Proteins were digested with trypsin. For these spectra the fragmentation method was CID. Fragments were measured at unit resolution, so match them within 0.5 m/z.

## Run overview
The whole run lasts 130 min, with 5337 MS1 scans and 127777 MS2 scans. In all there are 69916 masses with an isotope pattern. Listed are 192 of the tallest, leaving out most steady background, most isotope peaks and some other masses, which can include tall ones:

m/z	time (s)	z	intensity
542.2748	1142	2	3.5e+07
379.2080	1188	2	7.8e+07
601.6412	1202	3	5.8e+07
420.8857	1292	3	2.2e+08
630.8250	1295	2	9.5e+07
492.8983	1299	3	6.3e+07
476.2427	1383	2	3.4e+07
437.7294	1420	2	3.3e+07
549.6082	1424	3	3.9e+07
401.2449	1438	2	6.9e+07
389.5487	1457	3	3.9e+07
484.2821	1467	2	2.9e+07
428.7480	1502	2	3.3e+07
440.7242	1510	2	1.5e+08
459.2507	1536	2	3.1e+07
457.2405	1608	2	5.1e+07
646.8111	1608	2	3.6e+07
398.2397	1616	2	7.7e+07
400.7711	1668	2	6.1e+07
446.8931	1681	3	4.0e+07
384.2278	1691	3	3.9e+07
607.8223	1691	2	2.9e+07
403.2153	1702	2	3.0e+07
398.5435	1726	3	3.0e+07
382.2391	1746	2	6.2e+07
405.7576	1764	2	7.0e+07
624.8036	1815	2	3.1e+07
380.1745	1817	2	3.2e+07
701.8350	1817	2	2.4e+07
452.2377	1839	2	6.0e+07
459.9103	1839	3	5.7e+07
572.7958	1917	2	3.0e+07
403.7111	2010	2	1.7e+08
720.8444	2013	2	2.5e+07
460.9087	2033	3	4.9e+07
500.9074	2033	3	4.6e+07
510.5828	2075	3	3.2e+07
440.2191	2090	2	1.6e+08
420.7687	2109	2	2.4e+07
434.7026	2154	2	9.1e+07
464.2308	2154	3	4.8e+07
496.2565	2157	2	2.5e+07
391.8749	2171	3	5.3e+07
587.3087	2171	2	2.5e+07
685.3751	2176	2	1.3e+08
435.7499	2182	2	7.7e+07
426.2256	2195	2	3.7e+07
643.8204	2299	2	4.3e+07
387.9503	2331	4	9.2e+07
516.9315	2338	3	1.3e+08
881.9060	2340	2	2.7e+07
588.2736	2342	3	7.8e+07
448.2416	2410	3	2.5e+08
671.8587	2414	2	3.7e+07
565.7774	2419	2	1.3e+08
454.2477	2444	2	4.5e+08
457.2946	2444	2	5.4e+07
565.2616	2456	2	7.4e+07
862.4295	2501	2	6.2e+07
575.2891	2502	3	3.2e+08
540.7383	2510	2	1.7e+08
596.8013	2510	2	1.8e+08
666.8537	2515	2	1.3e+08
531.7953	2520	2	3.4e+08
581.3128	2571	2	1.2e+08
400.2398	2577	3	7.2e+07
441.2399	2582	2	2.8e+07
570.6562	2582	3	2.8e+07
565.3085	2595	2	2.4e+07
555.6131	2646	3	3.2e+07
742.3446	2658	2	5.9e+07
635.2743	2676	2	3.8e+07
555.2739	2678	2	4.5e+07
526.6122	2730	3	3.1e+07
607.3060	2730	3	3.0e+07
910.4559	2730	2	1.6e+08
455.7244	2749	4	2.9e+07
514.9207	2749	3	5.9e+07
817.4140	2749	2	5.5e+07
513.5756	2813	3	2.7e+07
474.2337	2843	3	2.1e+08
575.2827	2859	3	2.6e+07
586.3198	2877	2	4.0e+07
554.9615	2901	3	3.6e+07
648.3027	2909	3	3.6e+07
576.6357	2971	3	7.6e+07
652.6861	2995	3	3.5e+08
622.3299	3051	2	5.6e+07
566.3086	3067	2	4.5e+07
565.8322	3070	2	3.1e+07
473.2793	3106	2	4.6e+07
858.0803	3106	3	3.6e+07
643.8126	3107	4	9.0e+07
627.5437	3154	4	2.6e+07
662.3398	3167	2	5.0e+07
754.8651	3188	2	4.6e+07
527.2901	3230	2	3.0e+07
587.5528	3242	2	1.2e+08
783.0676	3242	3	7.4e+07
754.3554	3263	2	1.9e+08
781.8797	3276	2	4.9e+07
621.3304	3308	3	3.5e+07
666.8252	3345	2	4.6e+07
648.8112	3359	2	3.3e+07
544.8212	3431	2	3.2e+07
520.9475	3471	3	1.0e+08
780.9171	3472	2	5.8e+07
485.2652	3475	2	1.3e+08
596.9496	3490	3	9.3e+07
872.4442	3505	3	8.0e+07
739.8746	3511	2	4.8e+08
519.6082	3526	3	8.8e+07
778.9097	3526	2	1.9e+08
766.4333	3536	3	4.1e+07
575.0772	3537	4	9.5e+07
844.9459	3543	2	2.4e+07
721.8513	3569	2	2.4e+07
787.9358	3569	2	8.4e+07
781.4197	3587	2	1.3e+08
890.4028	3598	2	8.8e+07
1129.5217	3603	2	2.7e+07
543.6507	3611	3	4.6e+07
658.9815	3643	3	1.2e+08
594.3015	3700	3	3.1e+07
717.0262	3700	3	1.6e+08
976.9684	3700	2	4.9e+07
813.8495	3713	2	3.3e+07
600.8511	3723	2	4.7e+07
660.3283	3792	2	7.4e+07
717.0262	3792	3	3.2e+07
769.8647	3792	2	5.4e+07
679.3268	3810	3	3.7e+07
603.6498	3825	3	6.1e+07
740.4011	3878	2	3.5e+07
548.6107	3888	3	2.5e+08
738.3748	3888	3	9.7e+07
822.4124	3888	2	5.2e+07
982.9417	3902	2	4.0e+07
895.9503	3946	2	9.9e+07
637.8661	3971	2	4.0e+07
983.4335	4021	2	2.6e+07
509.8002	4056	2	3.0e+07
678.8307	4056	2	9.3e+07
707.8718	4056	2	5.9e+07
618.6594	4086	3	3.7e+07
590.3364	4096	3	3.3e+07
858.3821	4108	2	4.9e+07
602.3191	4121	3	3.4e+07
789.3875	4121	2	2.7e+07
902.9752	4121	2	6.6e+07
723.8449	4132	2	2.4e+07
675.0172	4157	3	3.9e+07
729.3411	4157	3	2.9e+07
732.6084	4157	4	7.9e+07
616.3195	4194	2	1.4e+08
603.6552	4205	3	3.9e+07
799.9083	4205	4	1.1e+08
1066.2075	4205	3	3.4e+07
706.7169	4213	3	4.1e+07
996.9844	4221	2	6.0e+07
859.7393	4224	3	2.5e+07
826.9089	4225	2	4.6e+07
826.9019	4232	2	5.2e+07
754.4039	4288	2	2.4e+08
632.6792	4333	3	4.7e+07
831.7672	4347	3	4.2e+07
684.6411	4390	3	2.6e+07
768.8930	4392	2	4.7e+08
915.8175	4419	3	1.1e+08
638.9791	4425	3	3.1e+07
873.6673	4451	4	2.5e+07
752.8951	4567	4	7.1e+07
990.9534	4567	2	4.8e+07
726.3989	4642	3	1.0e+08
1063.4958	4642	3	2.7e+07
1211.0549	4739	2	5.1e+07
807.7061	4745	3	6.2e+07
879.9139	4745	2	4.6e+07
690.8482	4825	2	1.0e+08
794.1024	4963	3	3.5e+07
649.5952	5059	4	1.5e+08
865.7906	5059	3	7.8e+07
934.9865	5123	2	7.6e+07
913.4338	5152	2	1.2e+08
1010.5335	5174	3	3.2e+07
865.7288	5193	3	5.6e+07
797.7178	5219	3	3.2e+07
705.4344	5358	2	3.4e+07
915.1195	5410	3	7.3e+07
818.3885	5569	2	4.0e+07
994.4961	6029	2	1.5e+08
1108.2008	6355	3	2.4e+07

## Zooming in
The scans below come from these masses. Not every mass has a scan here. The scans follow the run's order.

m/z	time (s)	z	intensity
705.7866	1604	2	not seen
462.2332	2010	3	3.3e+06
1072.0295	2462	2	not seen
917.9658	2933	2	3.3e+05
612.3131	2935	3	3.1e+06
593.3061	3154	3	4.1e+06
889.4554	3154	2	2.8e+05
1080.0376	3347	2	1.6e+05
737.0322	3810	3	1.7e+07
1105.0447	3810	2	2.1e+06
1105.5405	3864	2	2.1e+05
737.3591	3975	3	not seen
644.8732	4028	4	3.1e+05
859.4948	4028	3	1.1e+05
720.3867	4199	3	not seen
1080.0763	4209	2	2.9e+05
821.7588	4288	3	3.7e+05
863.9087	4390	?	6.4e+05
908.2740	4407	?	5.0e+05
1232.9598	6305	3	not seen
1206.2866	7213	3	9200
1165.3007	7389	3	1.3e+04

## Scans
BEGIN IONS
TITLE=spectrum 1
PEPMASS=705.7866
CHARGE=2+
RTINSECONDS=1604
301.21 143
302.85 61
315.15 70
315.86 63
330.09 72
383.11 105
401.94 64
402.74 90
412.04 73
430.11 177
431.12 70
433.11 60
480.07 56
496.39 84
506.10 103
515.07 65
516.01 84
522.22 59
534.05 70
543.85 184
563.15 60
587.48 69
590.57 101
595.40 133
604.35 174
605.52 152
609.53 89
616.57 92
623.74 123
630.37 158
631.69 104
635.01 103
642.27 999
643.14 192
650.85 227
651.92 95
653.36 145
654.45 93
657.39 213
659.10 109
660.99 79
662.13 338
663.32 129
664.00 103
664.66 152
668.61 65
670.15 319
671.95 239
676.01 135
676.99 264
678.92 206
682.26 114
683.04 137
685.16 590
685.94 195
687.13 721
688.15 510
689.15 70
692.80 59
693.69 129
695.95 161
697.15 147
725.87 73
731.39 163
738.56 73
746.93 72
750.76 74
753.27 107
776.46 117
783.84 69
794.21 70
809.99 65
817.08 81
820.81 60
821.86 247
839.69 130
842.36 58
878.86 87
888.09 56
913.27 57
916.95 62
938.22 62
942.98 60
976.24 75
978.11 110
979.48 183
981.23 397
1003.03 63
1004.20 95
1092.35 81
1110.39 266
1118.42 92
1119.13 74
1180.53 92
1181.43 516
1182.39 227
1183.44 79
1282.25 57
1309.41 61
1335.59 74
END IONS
Top candidate: TQAESYC[Carbamidomethyl]YTC[Carbamidomethyl]K (confidence 0.90)
Ion assignments:
731.39  y5+
981.23  y7+
1110.39  y8+
1181.43  y9+
1309.41  y10+
301.21  b3+
430.11  b4+
1092.35  y8-H2O+
412.04  b4-H2O+
662.13  b6-H2O+
431.12  b4+ iso1
663.32  b6-H2O+ iso1
1182.39  y9+ iso1

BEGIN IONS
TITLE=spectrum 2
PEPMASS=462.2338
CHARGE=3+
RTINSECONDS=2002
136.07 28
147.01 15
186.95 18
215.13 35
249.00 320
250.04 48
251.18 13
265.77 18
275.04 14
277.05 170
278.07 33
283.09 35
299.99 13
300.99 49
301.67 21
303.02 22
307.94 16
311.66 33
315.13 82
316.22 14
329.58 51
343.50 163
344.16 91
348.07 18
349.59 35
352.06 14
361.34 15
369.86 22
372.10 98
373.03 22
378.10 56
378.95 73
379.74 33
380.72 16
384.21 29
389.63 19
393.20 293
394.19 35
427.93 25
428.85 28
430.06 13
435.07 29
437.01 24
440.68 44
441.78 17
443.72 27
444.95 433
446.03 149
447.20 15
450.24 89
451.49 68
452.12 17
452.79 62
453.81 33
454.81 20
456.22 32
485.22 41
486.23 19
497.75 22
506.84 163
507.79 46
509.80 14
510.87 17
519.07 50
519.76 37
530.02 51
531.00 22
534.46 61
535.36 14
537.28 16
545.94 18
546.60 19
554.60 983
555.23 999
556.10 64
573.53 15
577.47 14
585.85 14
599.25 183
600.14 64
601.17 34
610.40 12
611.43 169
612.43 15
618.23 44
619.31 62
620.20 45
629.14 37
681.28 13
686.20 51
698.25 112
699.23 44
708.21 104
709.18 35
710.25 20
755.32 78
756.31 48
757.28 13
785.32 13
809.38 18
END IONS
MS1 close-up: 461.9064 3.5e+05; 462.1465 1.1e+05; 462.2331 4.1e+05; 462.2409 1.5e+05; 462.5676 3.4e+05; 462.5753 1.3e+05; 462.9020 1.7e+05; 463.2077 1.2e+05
Top candidate: AHSSM[Oxidation]VGVNLPQK as its M+1 isotope (confidence 0.25) or AHSSM[Oxidation]VGVN[Deamidated]LPQK (confidence 0.20) or AHSSM[Oxidation]VGVNLPQ[Deamidated]K (confidence 0.15) or anything else (confidence 0.40)
Ion assignments, taking the likeliest candidate:
372.10  y3+
485.22  y4+
599.25  y5+
698.25  y6+
755.32  y7+
530.02  b5+
629.14  b6+
315.13  b6++
686.20  b7+
343.50  b7++
393.20  b8++
450.24  b9++
506.84  b10++
555.23  b11++
373.03  y3+ iso1
531.00  b5+ iso1
600.14  y5+ iso1
699.23  y6+ iso1
756.31  y7+ iso1

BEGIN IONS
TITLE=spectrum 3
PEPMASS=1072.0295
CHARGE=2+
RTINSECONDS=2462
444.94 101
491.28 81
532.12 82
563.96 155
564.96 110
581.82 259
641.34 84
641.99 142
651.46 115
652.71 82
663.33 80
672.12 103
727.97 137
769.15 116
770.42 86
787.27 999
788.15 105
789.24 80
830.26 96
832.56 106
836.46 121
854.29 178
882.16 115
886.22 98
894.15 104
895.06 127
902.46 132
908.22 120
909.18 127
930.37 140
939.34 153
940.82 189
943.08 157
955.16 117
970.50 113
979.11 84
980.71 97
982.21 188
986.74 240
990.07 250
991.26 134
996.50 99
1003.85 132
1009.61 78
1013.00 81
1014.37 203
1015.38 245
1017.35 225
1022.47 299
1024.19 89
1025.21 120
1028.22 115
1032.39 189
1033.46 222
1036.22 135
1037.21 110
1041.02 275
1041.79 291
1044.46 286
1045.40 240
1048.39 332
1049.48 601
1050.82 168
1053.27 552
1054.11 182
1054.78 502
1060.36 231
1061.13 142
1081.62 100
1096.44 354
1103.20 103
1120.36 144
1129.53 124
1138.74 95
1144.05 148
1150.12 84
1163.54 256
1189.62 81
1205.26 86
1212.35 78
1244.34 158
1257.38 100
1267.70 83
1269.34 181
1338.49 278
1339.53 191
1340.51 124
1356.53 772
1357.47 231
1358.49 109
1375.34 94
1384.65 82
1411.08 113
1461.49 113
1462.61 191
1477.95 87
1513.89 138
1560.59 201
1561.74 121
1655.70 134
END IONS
Top candidate: AASAGPQVSC[Carbamidomethyl]VQTVPSDGQGVK (confidence 0.90)
Ion assignments:
787.27  y8+
886.22  y9+
1461.49  y14+
1560.59  y15+
769.15  b9+
1257.38  b13+
1356.53  b14+
1655.70  b17+
1338.49  b14-H2O+
788.15  y8+ iso1
1357.47  b14+ iso1
1561.74  y15+ iso1

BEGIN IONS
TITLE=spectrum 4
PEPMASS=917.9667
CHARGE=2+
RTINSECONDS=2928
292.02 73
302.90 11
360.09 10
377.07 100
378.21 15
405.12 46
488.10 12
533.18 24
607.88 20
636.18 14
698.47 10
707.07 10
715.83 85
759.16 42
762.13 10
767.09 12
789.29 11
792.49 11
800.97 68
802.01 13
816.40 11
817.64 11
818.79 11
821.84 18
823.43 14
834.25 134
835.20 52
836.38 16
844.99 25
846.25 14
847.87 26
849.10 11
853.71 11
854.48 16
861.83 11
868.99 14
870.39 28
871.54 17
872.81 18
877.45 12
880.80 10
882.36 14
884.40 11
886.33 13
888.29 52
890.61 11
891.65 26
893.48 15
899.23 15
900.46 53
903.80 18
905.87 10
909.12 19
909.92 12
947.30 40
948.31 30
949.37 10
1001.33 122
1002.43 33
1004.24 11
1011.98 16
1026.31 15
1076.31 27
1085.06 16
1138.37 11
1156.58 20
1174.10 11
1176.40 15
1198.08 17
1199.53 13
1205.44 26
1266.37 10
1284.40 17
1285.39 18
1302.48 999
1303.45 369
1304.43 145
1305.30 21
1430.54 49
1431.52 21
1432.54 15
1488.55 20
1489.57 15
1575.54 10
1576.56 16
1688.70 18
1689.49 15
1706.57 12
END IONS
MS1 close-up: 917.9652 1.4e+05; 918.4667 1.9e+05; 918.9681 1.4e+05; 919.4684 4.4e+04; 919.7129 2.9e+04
Top candidate: YAGLKPEELPTC[Carbamidomethyl]ESLK (confidence 0.99)
Ion assignments:
834.25  y7+
947.30  y8+
1076.31  y9+
1205.44  y10+
1302.48  y11+
1430.54  y12+
715.83  y12++
800.97  y14++
292.02  b3+
405.12  b4+
533.18  b5+
759.16  b7+
888.29  b8+
1001.33  b9+
1488.55  b13+
844.99  b15++
870.39  b8-H2O+
377.07  a4+
835.20  y7+ iso1
871.54  b8-H2O+ iso1
948.31  y8+ iso1
1002.43  b9+ iso1
1303.45  y11+ iso1
1431.52  y12+ iso1
1489.57  b13+ iso1

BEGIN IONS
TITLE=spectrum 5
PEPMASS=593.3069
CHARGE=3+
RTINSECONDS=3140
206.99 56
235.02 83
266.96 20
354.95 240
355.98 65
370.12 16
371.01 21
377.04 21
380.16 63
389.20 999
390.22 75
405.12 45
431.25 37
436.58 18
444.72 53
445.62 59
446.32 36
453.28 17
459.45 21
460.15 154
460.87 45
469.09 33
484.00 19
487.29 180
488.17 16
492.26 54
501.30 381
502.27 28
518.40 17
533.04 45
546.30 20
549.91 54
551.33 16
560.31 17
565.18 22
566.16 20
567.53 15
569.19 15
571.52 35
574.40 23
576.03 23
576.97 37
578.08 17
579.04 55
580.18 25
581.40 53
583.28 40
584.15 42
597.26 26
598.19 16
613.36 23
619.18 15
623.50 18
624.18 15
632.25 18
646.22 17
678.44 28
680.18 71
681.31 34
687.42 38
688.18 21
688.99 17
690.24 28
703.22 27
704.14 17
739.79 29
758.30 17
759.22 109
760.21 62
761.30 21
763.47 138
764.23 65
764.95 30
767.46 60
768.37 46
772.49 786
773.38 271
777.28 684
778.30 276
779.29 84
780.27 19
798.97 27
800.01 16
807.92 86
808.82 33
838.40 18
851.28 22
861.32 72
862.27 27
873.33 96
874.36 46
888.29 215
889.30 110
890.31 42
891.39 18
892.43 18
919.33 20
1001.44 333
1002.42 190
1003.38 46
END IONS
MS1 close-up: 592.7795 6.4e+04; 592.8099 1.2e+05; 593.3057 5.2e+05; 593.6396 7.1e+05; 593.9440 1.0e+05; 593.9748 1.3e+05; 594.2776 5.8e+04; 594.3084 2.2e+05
Relative to scan 4, the neutral mass is about 57.02 Da lighter. The peaks in common include scan 4's b4+, b8+ and b9+. Shifted by that mass, divided by the ion's charge: scan 4's b3+ to 235.02 (b2+ here), y7+ to 777.28, y14++ to 772.49.
Top candidate: YAGLKPEELPTCESLK (confidence 0.99)
Ion assignments:
680.18  y6+
777.28  y7+
389.20  y7++
445.62  y8++
772.49  y14++
235.02  b2+
405.12  b4+
888.29  b8+
1001.44  b9+
501.30  b9++
873.33  y8-NH3+
763.47  y14-H2O++
206.99  a2+
759.22  b7+ or y7-H2O+
681.31  y6+ iso1
778.30  y7+ iso1
874.36  y8-NH3+ iso1
889.30  b8+ iso1
1002.42  b9+ iso1

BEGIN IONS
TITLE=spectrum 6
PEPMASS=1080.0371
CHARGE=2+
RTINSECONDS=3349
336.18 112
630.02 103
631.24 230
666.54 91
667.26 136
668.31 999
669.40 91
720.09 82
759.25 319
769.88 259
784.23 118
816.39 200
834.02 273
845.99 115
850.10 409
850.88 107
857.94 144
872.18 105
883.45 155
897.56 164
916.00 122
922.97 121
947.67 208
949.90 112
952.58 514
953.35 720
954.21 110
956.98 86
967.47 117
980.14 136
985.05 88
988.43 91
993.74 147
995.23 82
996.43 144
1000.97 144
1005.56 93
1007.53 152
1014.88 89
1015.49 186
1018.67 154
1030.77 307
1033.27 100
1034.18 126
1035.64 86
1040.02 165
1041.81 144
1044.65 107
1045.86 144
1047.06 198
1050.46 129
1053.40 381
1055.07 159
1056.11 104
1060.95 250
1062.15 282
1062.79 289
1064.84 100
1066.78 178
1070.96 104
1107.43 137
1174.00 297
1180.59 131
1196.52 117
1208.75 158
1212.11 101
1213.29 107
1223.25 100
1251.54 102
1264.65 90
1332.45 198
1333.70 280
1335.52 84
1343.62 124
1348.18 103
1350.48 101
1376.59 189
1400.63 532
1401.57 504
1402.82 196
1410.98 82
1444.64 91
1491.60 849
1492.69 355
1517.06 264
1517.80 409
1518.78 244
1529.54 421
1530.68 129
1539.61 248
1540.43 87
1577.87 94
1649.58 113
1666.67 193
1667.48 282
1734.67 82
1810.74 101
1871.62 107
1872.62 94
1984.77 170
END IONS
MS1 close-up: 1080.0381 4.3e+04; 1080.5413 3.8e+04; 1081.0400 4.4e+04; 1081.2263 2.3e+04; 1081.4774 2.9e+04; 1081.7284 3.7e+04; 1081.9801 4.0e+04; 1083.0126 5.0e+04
Top candidate: VFFVHEGYQGLVDGGEHIR (confidence 0.99)
Ion assignments:
668.31  y6+
1180.59  y11+
1343.62  y12+
1400.63  y13+
1529.54  y14+
1666.67  y15+
834.02  y15++
883.45  y16++
956.98  y17++
1030.77  y18++
759.25  b6+
816.39  b7+
1107.43  b9+
1376.59  b12+
1491.60  b13+
1734.67  b16+
1871.62  b17+
1984.77  b18+
1070.96  prec-H2O++
669.40  y6+ iso1
1401.57  y13+ iso1
1492.69  b13+ iso1
1872.62  b17+ iso1

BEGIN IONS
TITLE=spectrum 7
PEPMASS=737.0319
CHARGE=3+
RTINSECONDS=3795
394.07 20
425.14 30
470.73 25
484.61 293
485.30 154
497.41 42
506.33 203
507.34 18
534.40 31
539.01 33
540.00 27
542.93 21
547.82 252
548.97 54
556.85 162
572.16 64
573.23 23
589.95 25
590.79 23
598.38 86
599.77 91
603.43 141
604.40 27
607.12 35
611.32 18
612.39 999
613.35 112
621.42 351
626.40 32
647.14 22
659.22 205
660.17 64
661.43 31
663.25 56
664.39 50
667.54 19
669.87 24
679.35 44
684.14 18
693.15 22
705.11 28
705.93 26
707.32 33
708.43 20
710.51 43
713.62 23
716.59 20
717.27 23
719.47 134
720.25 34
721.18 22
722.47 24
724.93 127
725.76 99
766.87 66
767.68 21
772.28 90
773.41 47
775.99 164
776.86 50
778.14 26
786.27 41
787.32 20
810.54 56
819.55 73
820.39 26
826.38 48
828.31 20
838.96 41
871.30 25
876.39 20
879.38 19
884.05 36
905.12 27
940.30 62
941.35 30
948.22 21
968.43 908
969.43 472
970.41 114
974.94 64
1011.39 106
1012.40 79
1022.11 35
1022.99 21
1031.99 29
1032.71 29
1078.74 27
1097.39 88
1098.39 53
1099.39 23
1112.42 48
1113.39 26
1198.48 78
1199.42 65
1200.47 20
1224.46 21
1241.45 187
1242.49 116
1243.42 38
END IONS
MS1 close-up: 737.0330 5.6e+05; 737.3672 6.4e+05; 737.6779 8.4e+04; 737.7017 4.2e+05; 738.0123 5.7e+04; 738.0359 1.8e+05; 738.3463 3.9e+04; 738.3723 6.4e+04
Top candidate: RLETYYNATEPVISFYDK (confidence 0.99)
Ion assignments:
425.14  y3+
572.16  y4+
659.22  y5+
772.28  y6+
871.30  y7+
968.43  y8+
484.61  y8++
1097.39  y9+
1198.48  y10+
599.77  y10++
663.25  b5+
826.38  b6+
940.30  b7+
1011.39  b8+
506.33  b8++
1112.42  b9+
556.85  b9++
1241.45  b10+
621.42  b10++
719.47  b12++
775.99  b13++
547.82  b9-H2O++
612.39  b10-H2O++
573.23  y4+ iso1
660.17  y5+ iso1
773.41  y6+ iso1
941.35  b7+ iso1
969.43  y8+ iso1
1012.40  b8+ iso1
1098.39  y9+ iso1
1113.39  b9+ iso1
1199.42  y10+ iso1
1242.49  b10+ iso1

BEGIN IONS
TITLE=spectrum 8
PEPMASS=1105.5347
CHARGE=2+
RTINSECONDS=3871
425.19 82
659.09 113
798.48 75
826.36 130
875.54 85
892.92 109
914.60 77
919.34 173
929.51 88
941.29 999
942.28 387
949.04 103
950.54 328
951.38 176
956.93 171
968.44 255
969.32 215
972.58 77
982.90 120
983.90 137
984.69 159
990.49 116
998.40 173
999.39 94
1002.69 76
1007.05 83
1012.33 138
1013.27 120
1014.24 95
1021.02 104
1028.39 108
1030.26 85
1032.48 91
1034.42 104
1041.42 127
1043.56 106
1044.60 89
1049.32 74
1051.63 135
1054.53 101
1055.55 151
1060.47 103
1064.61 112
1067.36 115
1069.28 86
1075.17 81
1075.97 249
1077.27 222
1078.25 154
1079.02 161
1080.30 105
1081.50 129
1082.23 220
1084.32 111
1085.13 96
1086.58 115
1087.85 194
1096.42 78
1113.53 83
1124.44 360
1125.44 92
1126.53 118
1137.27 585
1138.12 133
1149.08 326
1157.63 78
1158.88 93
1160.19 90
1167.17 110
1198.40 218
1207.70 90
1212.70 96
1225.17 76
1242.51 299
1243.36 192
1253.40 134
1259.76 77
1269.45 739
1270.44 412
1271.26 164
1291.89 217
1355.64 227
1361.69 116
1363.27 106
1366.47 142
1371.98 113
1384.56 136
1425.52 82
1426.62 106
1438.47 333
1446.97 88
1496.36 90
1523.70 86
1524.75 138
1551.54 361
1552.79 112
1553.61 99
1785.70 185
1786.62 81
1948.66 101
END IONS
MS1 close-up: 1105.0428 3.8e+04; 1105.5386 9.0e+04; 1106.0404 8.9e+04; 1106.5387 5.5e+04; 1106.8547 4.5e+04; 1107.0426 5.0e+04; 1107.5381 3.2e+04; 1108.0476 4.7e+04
Relative to scan 7, this peptide measures about 0.98 Da heavier. Recurring here: scan 7's b6+, y3+, y5+, y8+ and y10+.
Top candidate: RLETYYN[Deamidated]ATEPVISFYDK (confidence 0.90)
Ion assignments:
425.19  y3+
659.09  y5+
968.44  y8+
1198.40  y10+
1269.45  y11+
1384.56  y12+
826.36  b6+
941.29  b7+
1012.33  b8+
1242.51  b10+
1438.47  b12+
1551.54  b13+
1785.70  b15+
1948.66  b16+
1032.48  b17++
1366.47  y12-H2O+
942.28  b7+ iso1
1243.36  b10+ iso1
1270.44  y11+ iso1
1786.62  b15+ iso1

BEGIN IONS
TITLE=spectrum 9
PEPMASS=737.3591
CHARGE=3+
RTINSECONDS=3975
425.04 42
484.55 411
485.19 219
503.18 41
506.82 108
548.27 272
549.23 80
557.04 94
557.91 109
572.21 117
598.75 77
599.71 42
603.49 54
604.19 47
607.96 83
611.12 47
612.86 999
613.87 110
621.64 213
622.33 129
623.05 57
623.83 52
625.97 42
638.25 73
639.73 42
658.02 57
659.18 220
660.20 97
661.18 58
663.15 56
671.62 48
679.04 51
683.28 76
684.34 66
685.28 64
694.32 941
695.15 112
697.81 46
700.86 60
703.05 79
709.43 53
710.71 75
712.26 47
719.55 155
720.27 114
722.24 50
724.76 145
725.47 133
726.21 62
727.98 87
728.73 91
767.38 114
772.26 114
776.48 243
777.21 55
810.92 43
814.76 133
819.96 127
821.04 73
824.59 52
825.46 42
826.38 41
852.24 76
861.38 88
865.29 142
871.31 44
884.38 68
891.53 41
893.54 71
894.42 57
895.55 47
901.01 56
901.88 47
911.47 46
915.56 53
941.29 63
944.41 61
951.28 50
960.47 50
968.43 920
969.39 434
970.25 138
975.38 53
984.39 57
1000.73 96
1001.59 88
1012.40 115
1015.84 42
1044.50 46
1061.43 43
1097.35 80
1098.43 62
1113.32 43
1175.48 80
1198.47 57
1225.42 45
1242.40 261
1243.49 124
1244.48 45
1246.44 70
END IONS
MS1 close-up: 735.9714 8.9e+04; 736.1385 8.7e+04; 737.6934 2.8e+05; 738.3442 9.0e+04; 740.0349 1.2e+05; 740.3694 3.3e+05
The same neutral mass as scan 8, at another charge, but 2 min later. Shared peaks include scan 8's b7+, b8+, b10+, y3+, y5+, y8+ and y10+.
Top candidate: RLETYYN[Deamidated]ATEPVISFYDK (confidence 0.90)
Ion assignments:
425.04  y3+
572.21  y4+
659.18  y5+
772.26  y6+
871.31  y7+
968.43  y8+
484.55  y8++
1198.47  y10+
941.29  b7+
1012.40  b8+
506.82  b8++
557.04  b9++
1242.40  b10+
621.64  b10++
720.27  b12++
776.48  b13++
819.96  b14++
548.27  b9-H2O++
612.86  b10-H2O++
767.38  b13-H2O++
660.20  y5+ iso1
969.39  y8+ iso1
1243.49  b10+ iso1

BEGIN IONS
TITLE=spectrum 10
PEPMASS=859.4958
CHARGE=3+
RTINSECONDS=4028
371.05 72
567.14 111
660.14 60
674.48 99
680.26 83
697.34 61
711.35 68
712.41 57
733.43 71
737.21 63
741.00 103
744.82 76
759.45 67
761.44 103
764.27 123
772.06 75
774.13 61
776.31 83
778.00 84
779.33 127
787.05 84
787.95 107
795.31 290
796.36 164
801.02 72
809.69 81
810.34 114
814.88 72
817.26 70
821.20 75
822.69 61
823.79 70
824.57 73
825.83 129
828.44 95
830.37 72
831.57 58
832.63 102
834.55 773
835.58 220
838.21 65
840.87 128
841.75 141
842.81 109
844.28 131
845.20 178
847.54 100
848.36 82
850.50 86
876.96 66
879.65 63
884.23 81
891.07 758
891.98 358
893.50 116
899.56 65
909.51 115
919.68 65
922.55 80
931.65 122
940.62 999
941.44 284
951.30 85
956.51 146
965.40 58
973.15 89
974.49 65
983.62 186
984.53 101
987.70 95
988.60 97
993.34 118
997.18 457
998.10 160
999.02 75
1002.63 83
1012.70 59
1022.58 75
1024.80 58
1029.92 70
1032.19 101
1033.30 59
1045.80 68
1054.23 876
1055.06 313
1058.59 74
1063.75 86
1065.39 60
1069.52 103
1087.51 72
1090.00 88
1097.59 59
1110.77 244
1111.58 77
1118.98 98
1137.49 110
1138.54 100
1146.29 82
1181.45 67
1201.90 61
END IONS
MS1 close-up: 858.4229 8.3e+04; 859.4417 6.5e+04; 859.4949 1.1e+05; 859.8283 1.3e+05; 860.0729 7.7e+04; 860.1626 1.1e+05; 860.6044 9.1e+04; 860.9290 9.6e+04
Top candidate: VGEALNLVIPFQGKPRPQVVWTK (confidence 0.90)
Ion assignments:
834.55  y14++
891.07  y15++
940.62  y16++
997.18  y17++
1054.23  y18++
741.00  y19+++
1146.29  y20++
697.34  b7+
909.51  b9+
973.15  b18++
1022.58  b19++
779.33  b8-NH3+
1110.77  y9+ or y19++

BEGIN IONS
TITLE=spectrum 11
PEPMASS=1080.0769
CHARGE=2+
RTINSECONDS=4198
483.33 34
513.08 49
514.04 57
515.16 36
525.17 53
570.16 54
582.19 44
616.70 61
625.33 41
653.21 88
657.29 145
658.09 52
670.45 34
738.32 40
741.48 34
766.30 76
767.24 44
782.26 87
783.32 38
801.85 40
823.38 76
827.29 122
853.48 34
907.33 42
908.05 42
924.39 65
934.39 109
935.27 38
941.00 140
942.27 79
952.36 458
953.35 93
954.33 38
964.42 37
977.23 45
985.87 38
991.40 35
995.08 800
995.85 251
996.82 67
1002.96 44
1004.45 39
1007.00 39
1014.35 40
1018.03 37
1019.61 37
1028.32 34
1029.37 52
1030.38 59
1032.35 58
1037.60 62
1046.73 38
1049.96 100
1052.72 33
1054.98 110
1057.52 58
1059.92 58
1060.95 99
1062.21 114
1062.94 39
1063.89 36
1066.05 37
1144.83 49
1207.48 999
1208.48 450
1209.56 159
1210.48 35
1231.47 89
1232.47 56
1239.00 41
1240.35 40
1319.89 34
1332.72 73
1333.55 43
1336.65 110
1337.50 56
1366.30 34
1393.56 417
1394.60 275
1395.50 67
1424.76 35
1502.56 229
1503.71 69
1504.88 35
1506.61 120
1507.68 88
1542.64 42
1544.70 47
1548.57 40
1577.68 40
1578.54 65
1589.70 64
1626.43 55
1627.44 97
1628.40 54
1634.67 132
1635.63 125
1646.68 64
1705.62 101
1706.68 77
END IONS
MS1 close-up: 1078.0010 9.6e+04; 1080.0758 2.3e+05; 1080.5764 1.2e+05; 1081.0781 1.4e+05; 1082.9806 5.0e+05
Top candidate: GLP[Oxidation]GIAGALGEP[Oxidation]GPLGISGPP[Oxidation]GAR (confidence 0.70) or anything else (confidence 0.30)
Ion assignments:
513.08  y5+
570.16  y6+
657.29  y7+
827.29  y9+
1207.48  y13+
1336.65  y14+
1393.56  y15+
1506.61  y16+
1577.68  y17+
1634.67  y18+
1705.62  y19+
995.08  y22++
525.17  b6+
582.19  b7+
653.21  b8+
766.30  b9+
823.38  b10+
952.36  b11+
1332.72  b15+
1502.56  b17+
1589.70  b18+
1646.68  b19+
934.39  b11-H2O+
738.32  a9+
924.39  a11+
767.24  b9+ iso1
935.27  b11-H2O+ iso1
953.35  b11+ iso1
1208.48  y13+ iso1
1333.55  b15+ iso1
1337.50  y14+ iso1
1394.60  y15+ iso1
1503.71  b17+ iso1
1507.68  y16+ iso1
1635.63  y18+ iso1
1706.68  y19+ iso1

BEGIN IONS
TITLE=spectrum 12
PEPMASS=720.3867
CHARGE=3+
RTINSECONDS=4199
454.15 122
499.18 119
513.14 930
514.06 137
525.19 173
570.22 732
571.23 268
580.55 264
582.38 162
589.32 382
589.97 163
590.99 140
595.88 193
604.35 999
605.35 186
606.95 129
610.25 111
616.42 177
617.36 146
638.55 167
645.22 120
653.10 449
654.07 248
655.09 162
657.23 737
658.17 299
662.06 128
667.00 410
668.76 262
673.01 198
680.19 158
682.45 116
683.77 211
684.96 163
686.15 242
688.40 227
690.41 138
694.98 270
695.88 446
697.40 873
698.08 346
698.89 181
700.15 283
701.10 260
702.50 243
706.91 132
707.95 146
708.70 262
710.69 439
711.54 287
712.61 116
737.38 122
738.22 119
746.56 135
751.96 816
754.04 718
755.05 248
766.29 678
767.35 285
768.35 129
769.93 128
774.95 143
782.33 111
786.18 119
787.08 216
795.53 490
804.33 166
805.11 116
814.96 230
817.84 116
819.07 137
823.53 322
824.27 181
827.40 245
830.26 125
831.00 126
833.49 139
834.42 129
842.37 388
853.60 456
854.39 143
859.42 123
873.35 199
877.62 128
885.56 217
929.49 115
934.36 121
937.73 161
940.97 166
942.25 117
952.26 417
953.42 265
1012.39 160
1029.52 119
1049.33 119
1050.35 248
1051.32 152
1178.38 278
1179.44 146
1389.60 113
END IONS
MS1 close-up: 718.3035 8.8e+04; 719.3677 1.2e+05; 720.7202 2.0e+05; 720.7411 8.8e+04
Top candidate: GLP[Oxidation]GIAGALGEP[Oxidation]GPLGISGPP[Oxidation]GAR (confidence 0.65) or GLP[Oxidation]GIAGALGEPGP[Oxidation]LGISGPP[Oxidation]GAR (confidence 0.05) or anything else (confidence 0.30)
The site of the modification is ambiguous.
Ion assignments, taking the likeliest candidate:
513.14  y5+
570.22  y6+
657.23  y7+
827.40  y9+
604.35  y13++
668.76  y14++
697.40  y15++
754.04  y16++
817.84  y18++
853.60  y19++
454.15  b5+
525.19  b6+
653.10  b8+
766.29  b9+
952.26  b11+
610.25  b14++
667.00  b15++
1389.60  b16+
751.96  b17++
795.53  b18++
934.36  b11-H2O+
823.53  b19++ or b10+
514.06  y5+ iso1
571.23  y6+ iso1
654.07  b8+ iso1
658.17  y7+ iso1
767.35  b9+ iso1
953.42  b11+ iso1

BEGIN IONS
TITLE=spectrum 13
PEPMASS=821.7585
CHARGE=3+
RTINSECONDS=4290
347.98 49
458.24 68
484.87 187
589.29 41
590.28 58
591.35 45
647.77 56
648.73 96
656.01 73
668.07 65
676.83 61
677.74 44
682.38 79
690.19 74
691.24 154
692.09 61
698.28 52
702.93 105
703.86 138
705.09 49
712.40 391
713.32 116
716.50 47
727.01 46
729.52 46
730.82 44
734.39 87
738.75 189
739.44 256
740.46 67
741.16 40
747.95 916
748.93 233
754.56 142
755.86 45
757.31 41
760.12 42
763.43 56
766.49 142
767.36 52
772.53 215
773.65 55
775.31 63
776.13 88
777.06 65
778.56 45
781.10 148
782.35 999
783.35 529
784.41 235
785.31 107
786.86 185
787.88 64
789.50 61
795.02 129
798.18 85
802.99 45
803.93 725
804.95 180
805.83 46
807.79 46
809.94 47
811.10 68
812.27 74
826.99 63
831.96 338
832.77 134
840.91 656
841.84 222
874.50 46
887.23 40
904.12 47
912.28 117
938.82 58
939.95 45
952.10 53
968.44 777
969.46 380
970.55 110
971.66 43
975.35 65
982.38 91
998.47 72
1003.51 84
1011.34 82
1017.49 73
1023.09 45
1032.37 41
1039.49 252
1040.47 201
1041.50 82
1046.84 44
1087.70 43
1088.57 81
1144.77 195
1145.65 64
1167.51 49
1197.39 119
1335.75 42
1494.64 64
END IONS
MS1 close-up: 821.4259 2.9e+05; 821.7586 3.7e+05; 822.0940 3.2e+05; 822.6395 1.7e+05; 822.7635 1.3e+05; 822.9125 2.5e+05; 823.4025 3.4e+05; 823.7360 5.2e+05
Top candidate: QIEGHTIC[Carbamidomethyl]ALGDGAAWPVQGLIR as its M+1 isotope (confidence 0.85) or anything else (confidence 0.15)
Ion assignments:
458.24  y4+
782.35  y7+
968.44  y8+
484.87  y8++
1039.49  y9+
727.01  y14++
648.73  b12++
676.83  b13++
712.40  b14++
1494.64  b15+
747.95  b15++
840.91  b16++
938.82  b18++
1144.77  b22++
738.75  b15-H2O++
831.96  b16-H2O++
982.38  a9+
783.35  y7+ iso1
969.46  y8+ iso1
1040.47  y9+ iso1

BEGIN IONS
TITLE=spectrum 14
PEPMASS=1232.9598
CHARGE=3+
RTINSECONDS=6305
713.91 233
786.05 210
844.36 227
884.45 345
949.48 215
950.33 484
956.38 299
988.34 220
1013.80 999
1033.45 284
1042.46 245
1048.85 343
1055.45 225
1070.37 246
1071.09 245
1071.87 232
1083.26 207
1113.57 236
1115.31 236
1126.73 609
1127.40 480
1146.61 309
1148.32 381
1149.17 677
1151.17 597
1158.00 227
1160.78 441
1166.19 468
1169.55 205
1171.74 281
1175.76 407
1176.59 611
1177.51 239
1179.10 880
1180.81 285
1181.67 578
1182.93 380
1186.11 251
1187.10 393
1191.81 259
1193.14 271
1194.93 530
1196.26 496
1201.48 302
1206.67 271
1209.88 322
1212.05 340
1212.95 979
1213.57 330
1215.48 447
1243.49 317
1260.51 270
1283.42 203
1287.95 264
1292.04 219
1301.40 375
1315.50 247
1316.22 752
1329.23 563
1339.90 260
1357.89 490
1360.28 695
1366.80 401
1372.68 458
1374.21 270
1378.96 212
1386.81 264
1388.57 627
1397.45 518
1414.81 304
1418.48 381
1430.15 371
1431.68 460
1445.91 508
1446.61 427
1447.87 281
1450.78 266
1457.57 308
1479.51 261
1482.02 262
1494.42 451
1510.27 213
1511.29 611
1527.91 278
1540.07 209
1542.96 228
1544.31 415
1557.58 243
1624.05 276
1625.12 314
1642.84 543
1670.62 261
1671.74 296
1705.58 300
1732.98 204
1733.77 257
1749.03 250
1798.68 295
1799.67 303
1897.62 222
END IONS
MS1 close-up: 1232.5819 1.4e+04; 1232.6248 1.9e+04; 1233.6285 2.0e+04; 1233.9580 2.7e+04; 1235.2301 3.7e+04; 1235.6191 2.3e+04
Top candidate: GLDYYTGVIYEAVLLQMPTQAGEEPLGVGSIAAGGR as its M+1 isotope (confidence 0.55) or anything else (confidence 0.45)
Ion assignments:
844.36  y10+
884.45  y19++
949.48  y20++
1013.80  y21++
1070.37  y22++
1126.73  y23++
1176.59  y24++
1212.05  y25++
1357.89  y27++
1542.96  y31++
1732.98  b34++

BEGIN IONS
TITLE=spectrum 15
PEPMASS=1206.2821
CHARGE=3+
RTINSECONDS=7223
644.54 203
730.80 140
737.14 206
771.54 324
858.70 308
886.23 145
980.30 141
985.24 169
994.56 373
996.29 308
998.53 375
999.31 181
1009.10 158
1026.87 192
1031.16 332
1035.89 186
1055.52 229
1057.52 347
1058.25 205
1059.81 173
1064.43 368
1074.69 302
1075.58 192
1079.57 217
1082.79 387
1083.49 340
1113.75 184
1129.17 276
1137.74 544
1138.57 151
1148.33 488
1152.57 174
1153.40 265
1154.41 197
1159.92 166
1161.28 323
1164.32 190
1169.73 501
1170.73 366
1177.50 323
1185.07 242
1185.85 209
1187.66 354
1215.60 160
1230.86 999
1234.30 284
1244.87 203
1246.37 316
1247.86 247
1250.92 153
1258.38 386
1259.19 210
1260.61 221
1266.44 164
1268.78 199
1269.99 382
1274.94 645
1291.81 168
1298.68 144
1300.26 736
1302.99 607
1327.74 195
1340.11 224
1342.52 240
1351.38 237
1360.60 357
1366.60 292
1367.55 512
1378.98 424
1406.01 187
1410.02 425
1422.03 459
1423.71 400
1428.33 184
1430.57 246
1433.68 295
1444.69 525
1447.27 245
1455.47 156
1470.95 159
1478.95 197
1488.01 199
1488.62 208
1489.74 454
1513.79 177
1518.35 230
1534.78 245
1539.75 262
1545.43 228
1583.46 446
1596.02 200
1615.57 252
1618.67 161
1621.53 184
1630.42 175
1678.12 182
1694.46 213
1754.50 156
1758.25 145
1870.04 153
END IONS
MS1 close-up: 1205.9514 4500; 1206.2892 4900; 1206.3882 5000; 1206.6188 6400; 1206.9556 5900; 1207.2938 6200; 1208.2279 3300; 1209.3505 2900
Top candidate: IDNADELLESFLEGFHDESTQ[Deamidated]VQLQLLTAIVK (confidence 0.55) or IDNADELLESFLEGFHDESTQVQ[Deamidated]LQLLTAIVK (confidence 0.25) or anything else (confidence 0.20)
The site of the modification is ambiguous.
Ion assignments, taking the likeliest candidate:
644.54  y6+
998.53  y9+
1035.89  y18++
1064.43  y19++
1129.17  y20++
1302.99  y23++
1367.55  y24++
1423.71  y25++
1360.60  b12+
1489.74  b13+
1246.37  b22++
1366.60  b24++
1430.57  b25++
1342.52  b12-H2O+
1534.78  b27-H2O++

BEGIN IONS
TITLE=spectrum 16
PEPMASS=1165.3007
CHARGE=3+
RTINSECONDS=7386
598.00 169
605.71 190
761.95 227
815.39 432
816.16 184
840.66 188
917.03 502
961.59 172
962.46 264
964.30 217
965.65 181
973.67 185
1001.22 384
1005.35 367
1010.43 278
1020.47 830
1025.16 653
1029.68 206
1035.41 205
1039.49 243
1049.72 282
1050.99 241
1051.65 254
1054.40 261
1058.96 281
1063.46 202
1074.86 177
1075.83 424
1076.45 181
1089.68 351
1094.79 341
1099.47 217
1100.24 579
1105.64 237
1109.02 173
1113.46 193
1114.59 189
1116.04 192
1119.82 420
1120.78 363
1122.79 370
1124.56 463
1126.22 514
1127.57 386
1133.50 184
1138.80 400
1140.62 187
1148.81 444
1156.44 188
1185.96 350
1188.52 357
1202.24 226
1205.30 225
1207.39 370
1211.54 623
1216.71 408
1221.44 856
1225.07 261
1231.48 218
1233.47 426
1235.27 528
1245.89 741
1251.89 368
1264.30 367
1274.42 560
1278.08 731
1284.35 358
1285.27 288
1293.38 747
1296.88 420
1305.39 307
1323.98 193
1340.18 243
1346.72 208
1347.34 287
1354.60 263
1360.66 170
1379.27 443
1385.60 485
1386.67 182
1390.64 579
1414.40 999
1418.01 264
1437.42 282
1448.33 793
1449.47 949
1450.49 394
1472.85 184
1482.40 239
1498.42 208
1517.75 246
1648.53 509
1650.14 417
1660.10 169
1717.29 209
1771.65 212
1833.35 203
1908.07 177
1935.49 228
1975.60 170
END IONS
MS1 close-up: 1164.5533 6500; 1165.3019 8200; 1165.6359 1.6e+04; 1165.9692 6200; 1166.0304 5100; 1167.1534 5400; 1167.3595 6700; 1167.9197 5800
Top candidate: none found

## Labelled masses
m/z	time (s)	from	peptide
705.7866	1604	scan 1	TQAESYC[Carbamidomethyl]YTC[Carbamidomethyl]K
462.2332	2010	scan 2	AHSSM[Oxidation]VGVNLPQK as its M+1 isotope (only a guess)
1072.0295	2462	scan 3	AASAGPQVSC[Carbamidomethyl]VQTVPSDGQGVK
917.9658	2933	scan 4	YAGLKPEELPTC[Carbamidomethyl]ESLK
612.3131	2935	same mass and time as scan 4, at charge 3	YAGLKPEELPTC[Carbamidomethyl]ESLK
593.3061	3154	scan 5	YAGLKPEELPTCESLK
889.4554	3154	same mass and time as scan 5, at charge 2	YAGLKPEELPTCESLK
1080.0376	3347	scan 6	VFFVHEGYQGLVDGGEHIR
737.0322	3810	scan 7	RLETYYNATEPVISFYDK
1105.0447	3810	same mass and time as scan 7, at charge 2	RLETYYNATEPVISFYDK
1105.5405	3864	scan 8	RLETYYN[Deamidated]ATEPVISFYDK
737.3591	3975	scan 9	RLETYYN[Deamidated]ATEPVISFYDK
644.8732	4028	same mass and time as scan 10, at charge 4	VGEALNLVIPFQGKPRPQVVWTK
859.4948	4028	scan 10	VGEALNLVIPFQGKPRPQVVWTK
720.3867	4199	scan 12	GLP[Oxidation]GIAGALGEP[Oxidation]GPLGISGPP[Oxidation]GAR (uncertain)
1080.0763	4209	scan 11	GLP[Oxidation]GIAGALGEP[Oxidation]GPLGISGPP[Oxidation]GAR (uncertain)
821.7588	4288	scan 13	QIEGHTIC[Carbamidomethyl]ALGDGAAWPVQGLIR as its M+1 isotope
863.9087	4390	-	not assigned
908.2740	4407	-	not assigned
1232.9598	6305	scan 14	GLDYYTGVIYEAVLLQMPTQAGEEPLGVGSIAAGGR as its M+1 isotope (uncertain)
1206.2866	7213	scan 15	IDNADELLESFLEGFHDESTQ[Deamidated]VQLQLLTAIVK (uncertain)
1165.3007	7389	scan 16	not assigned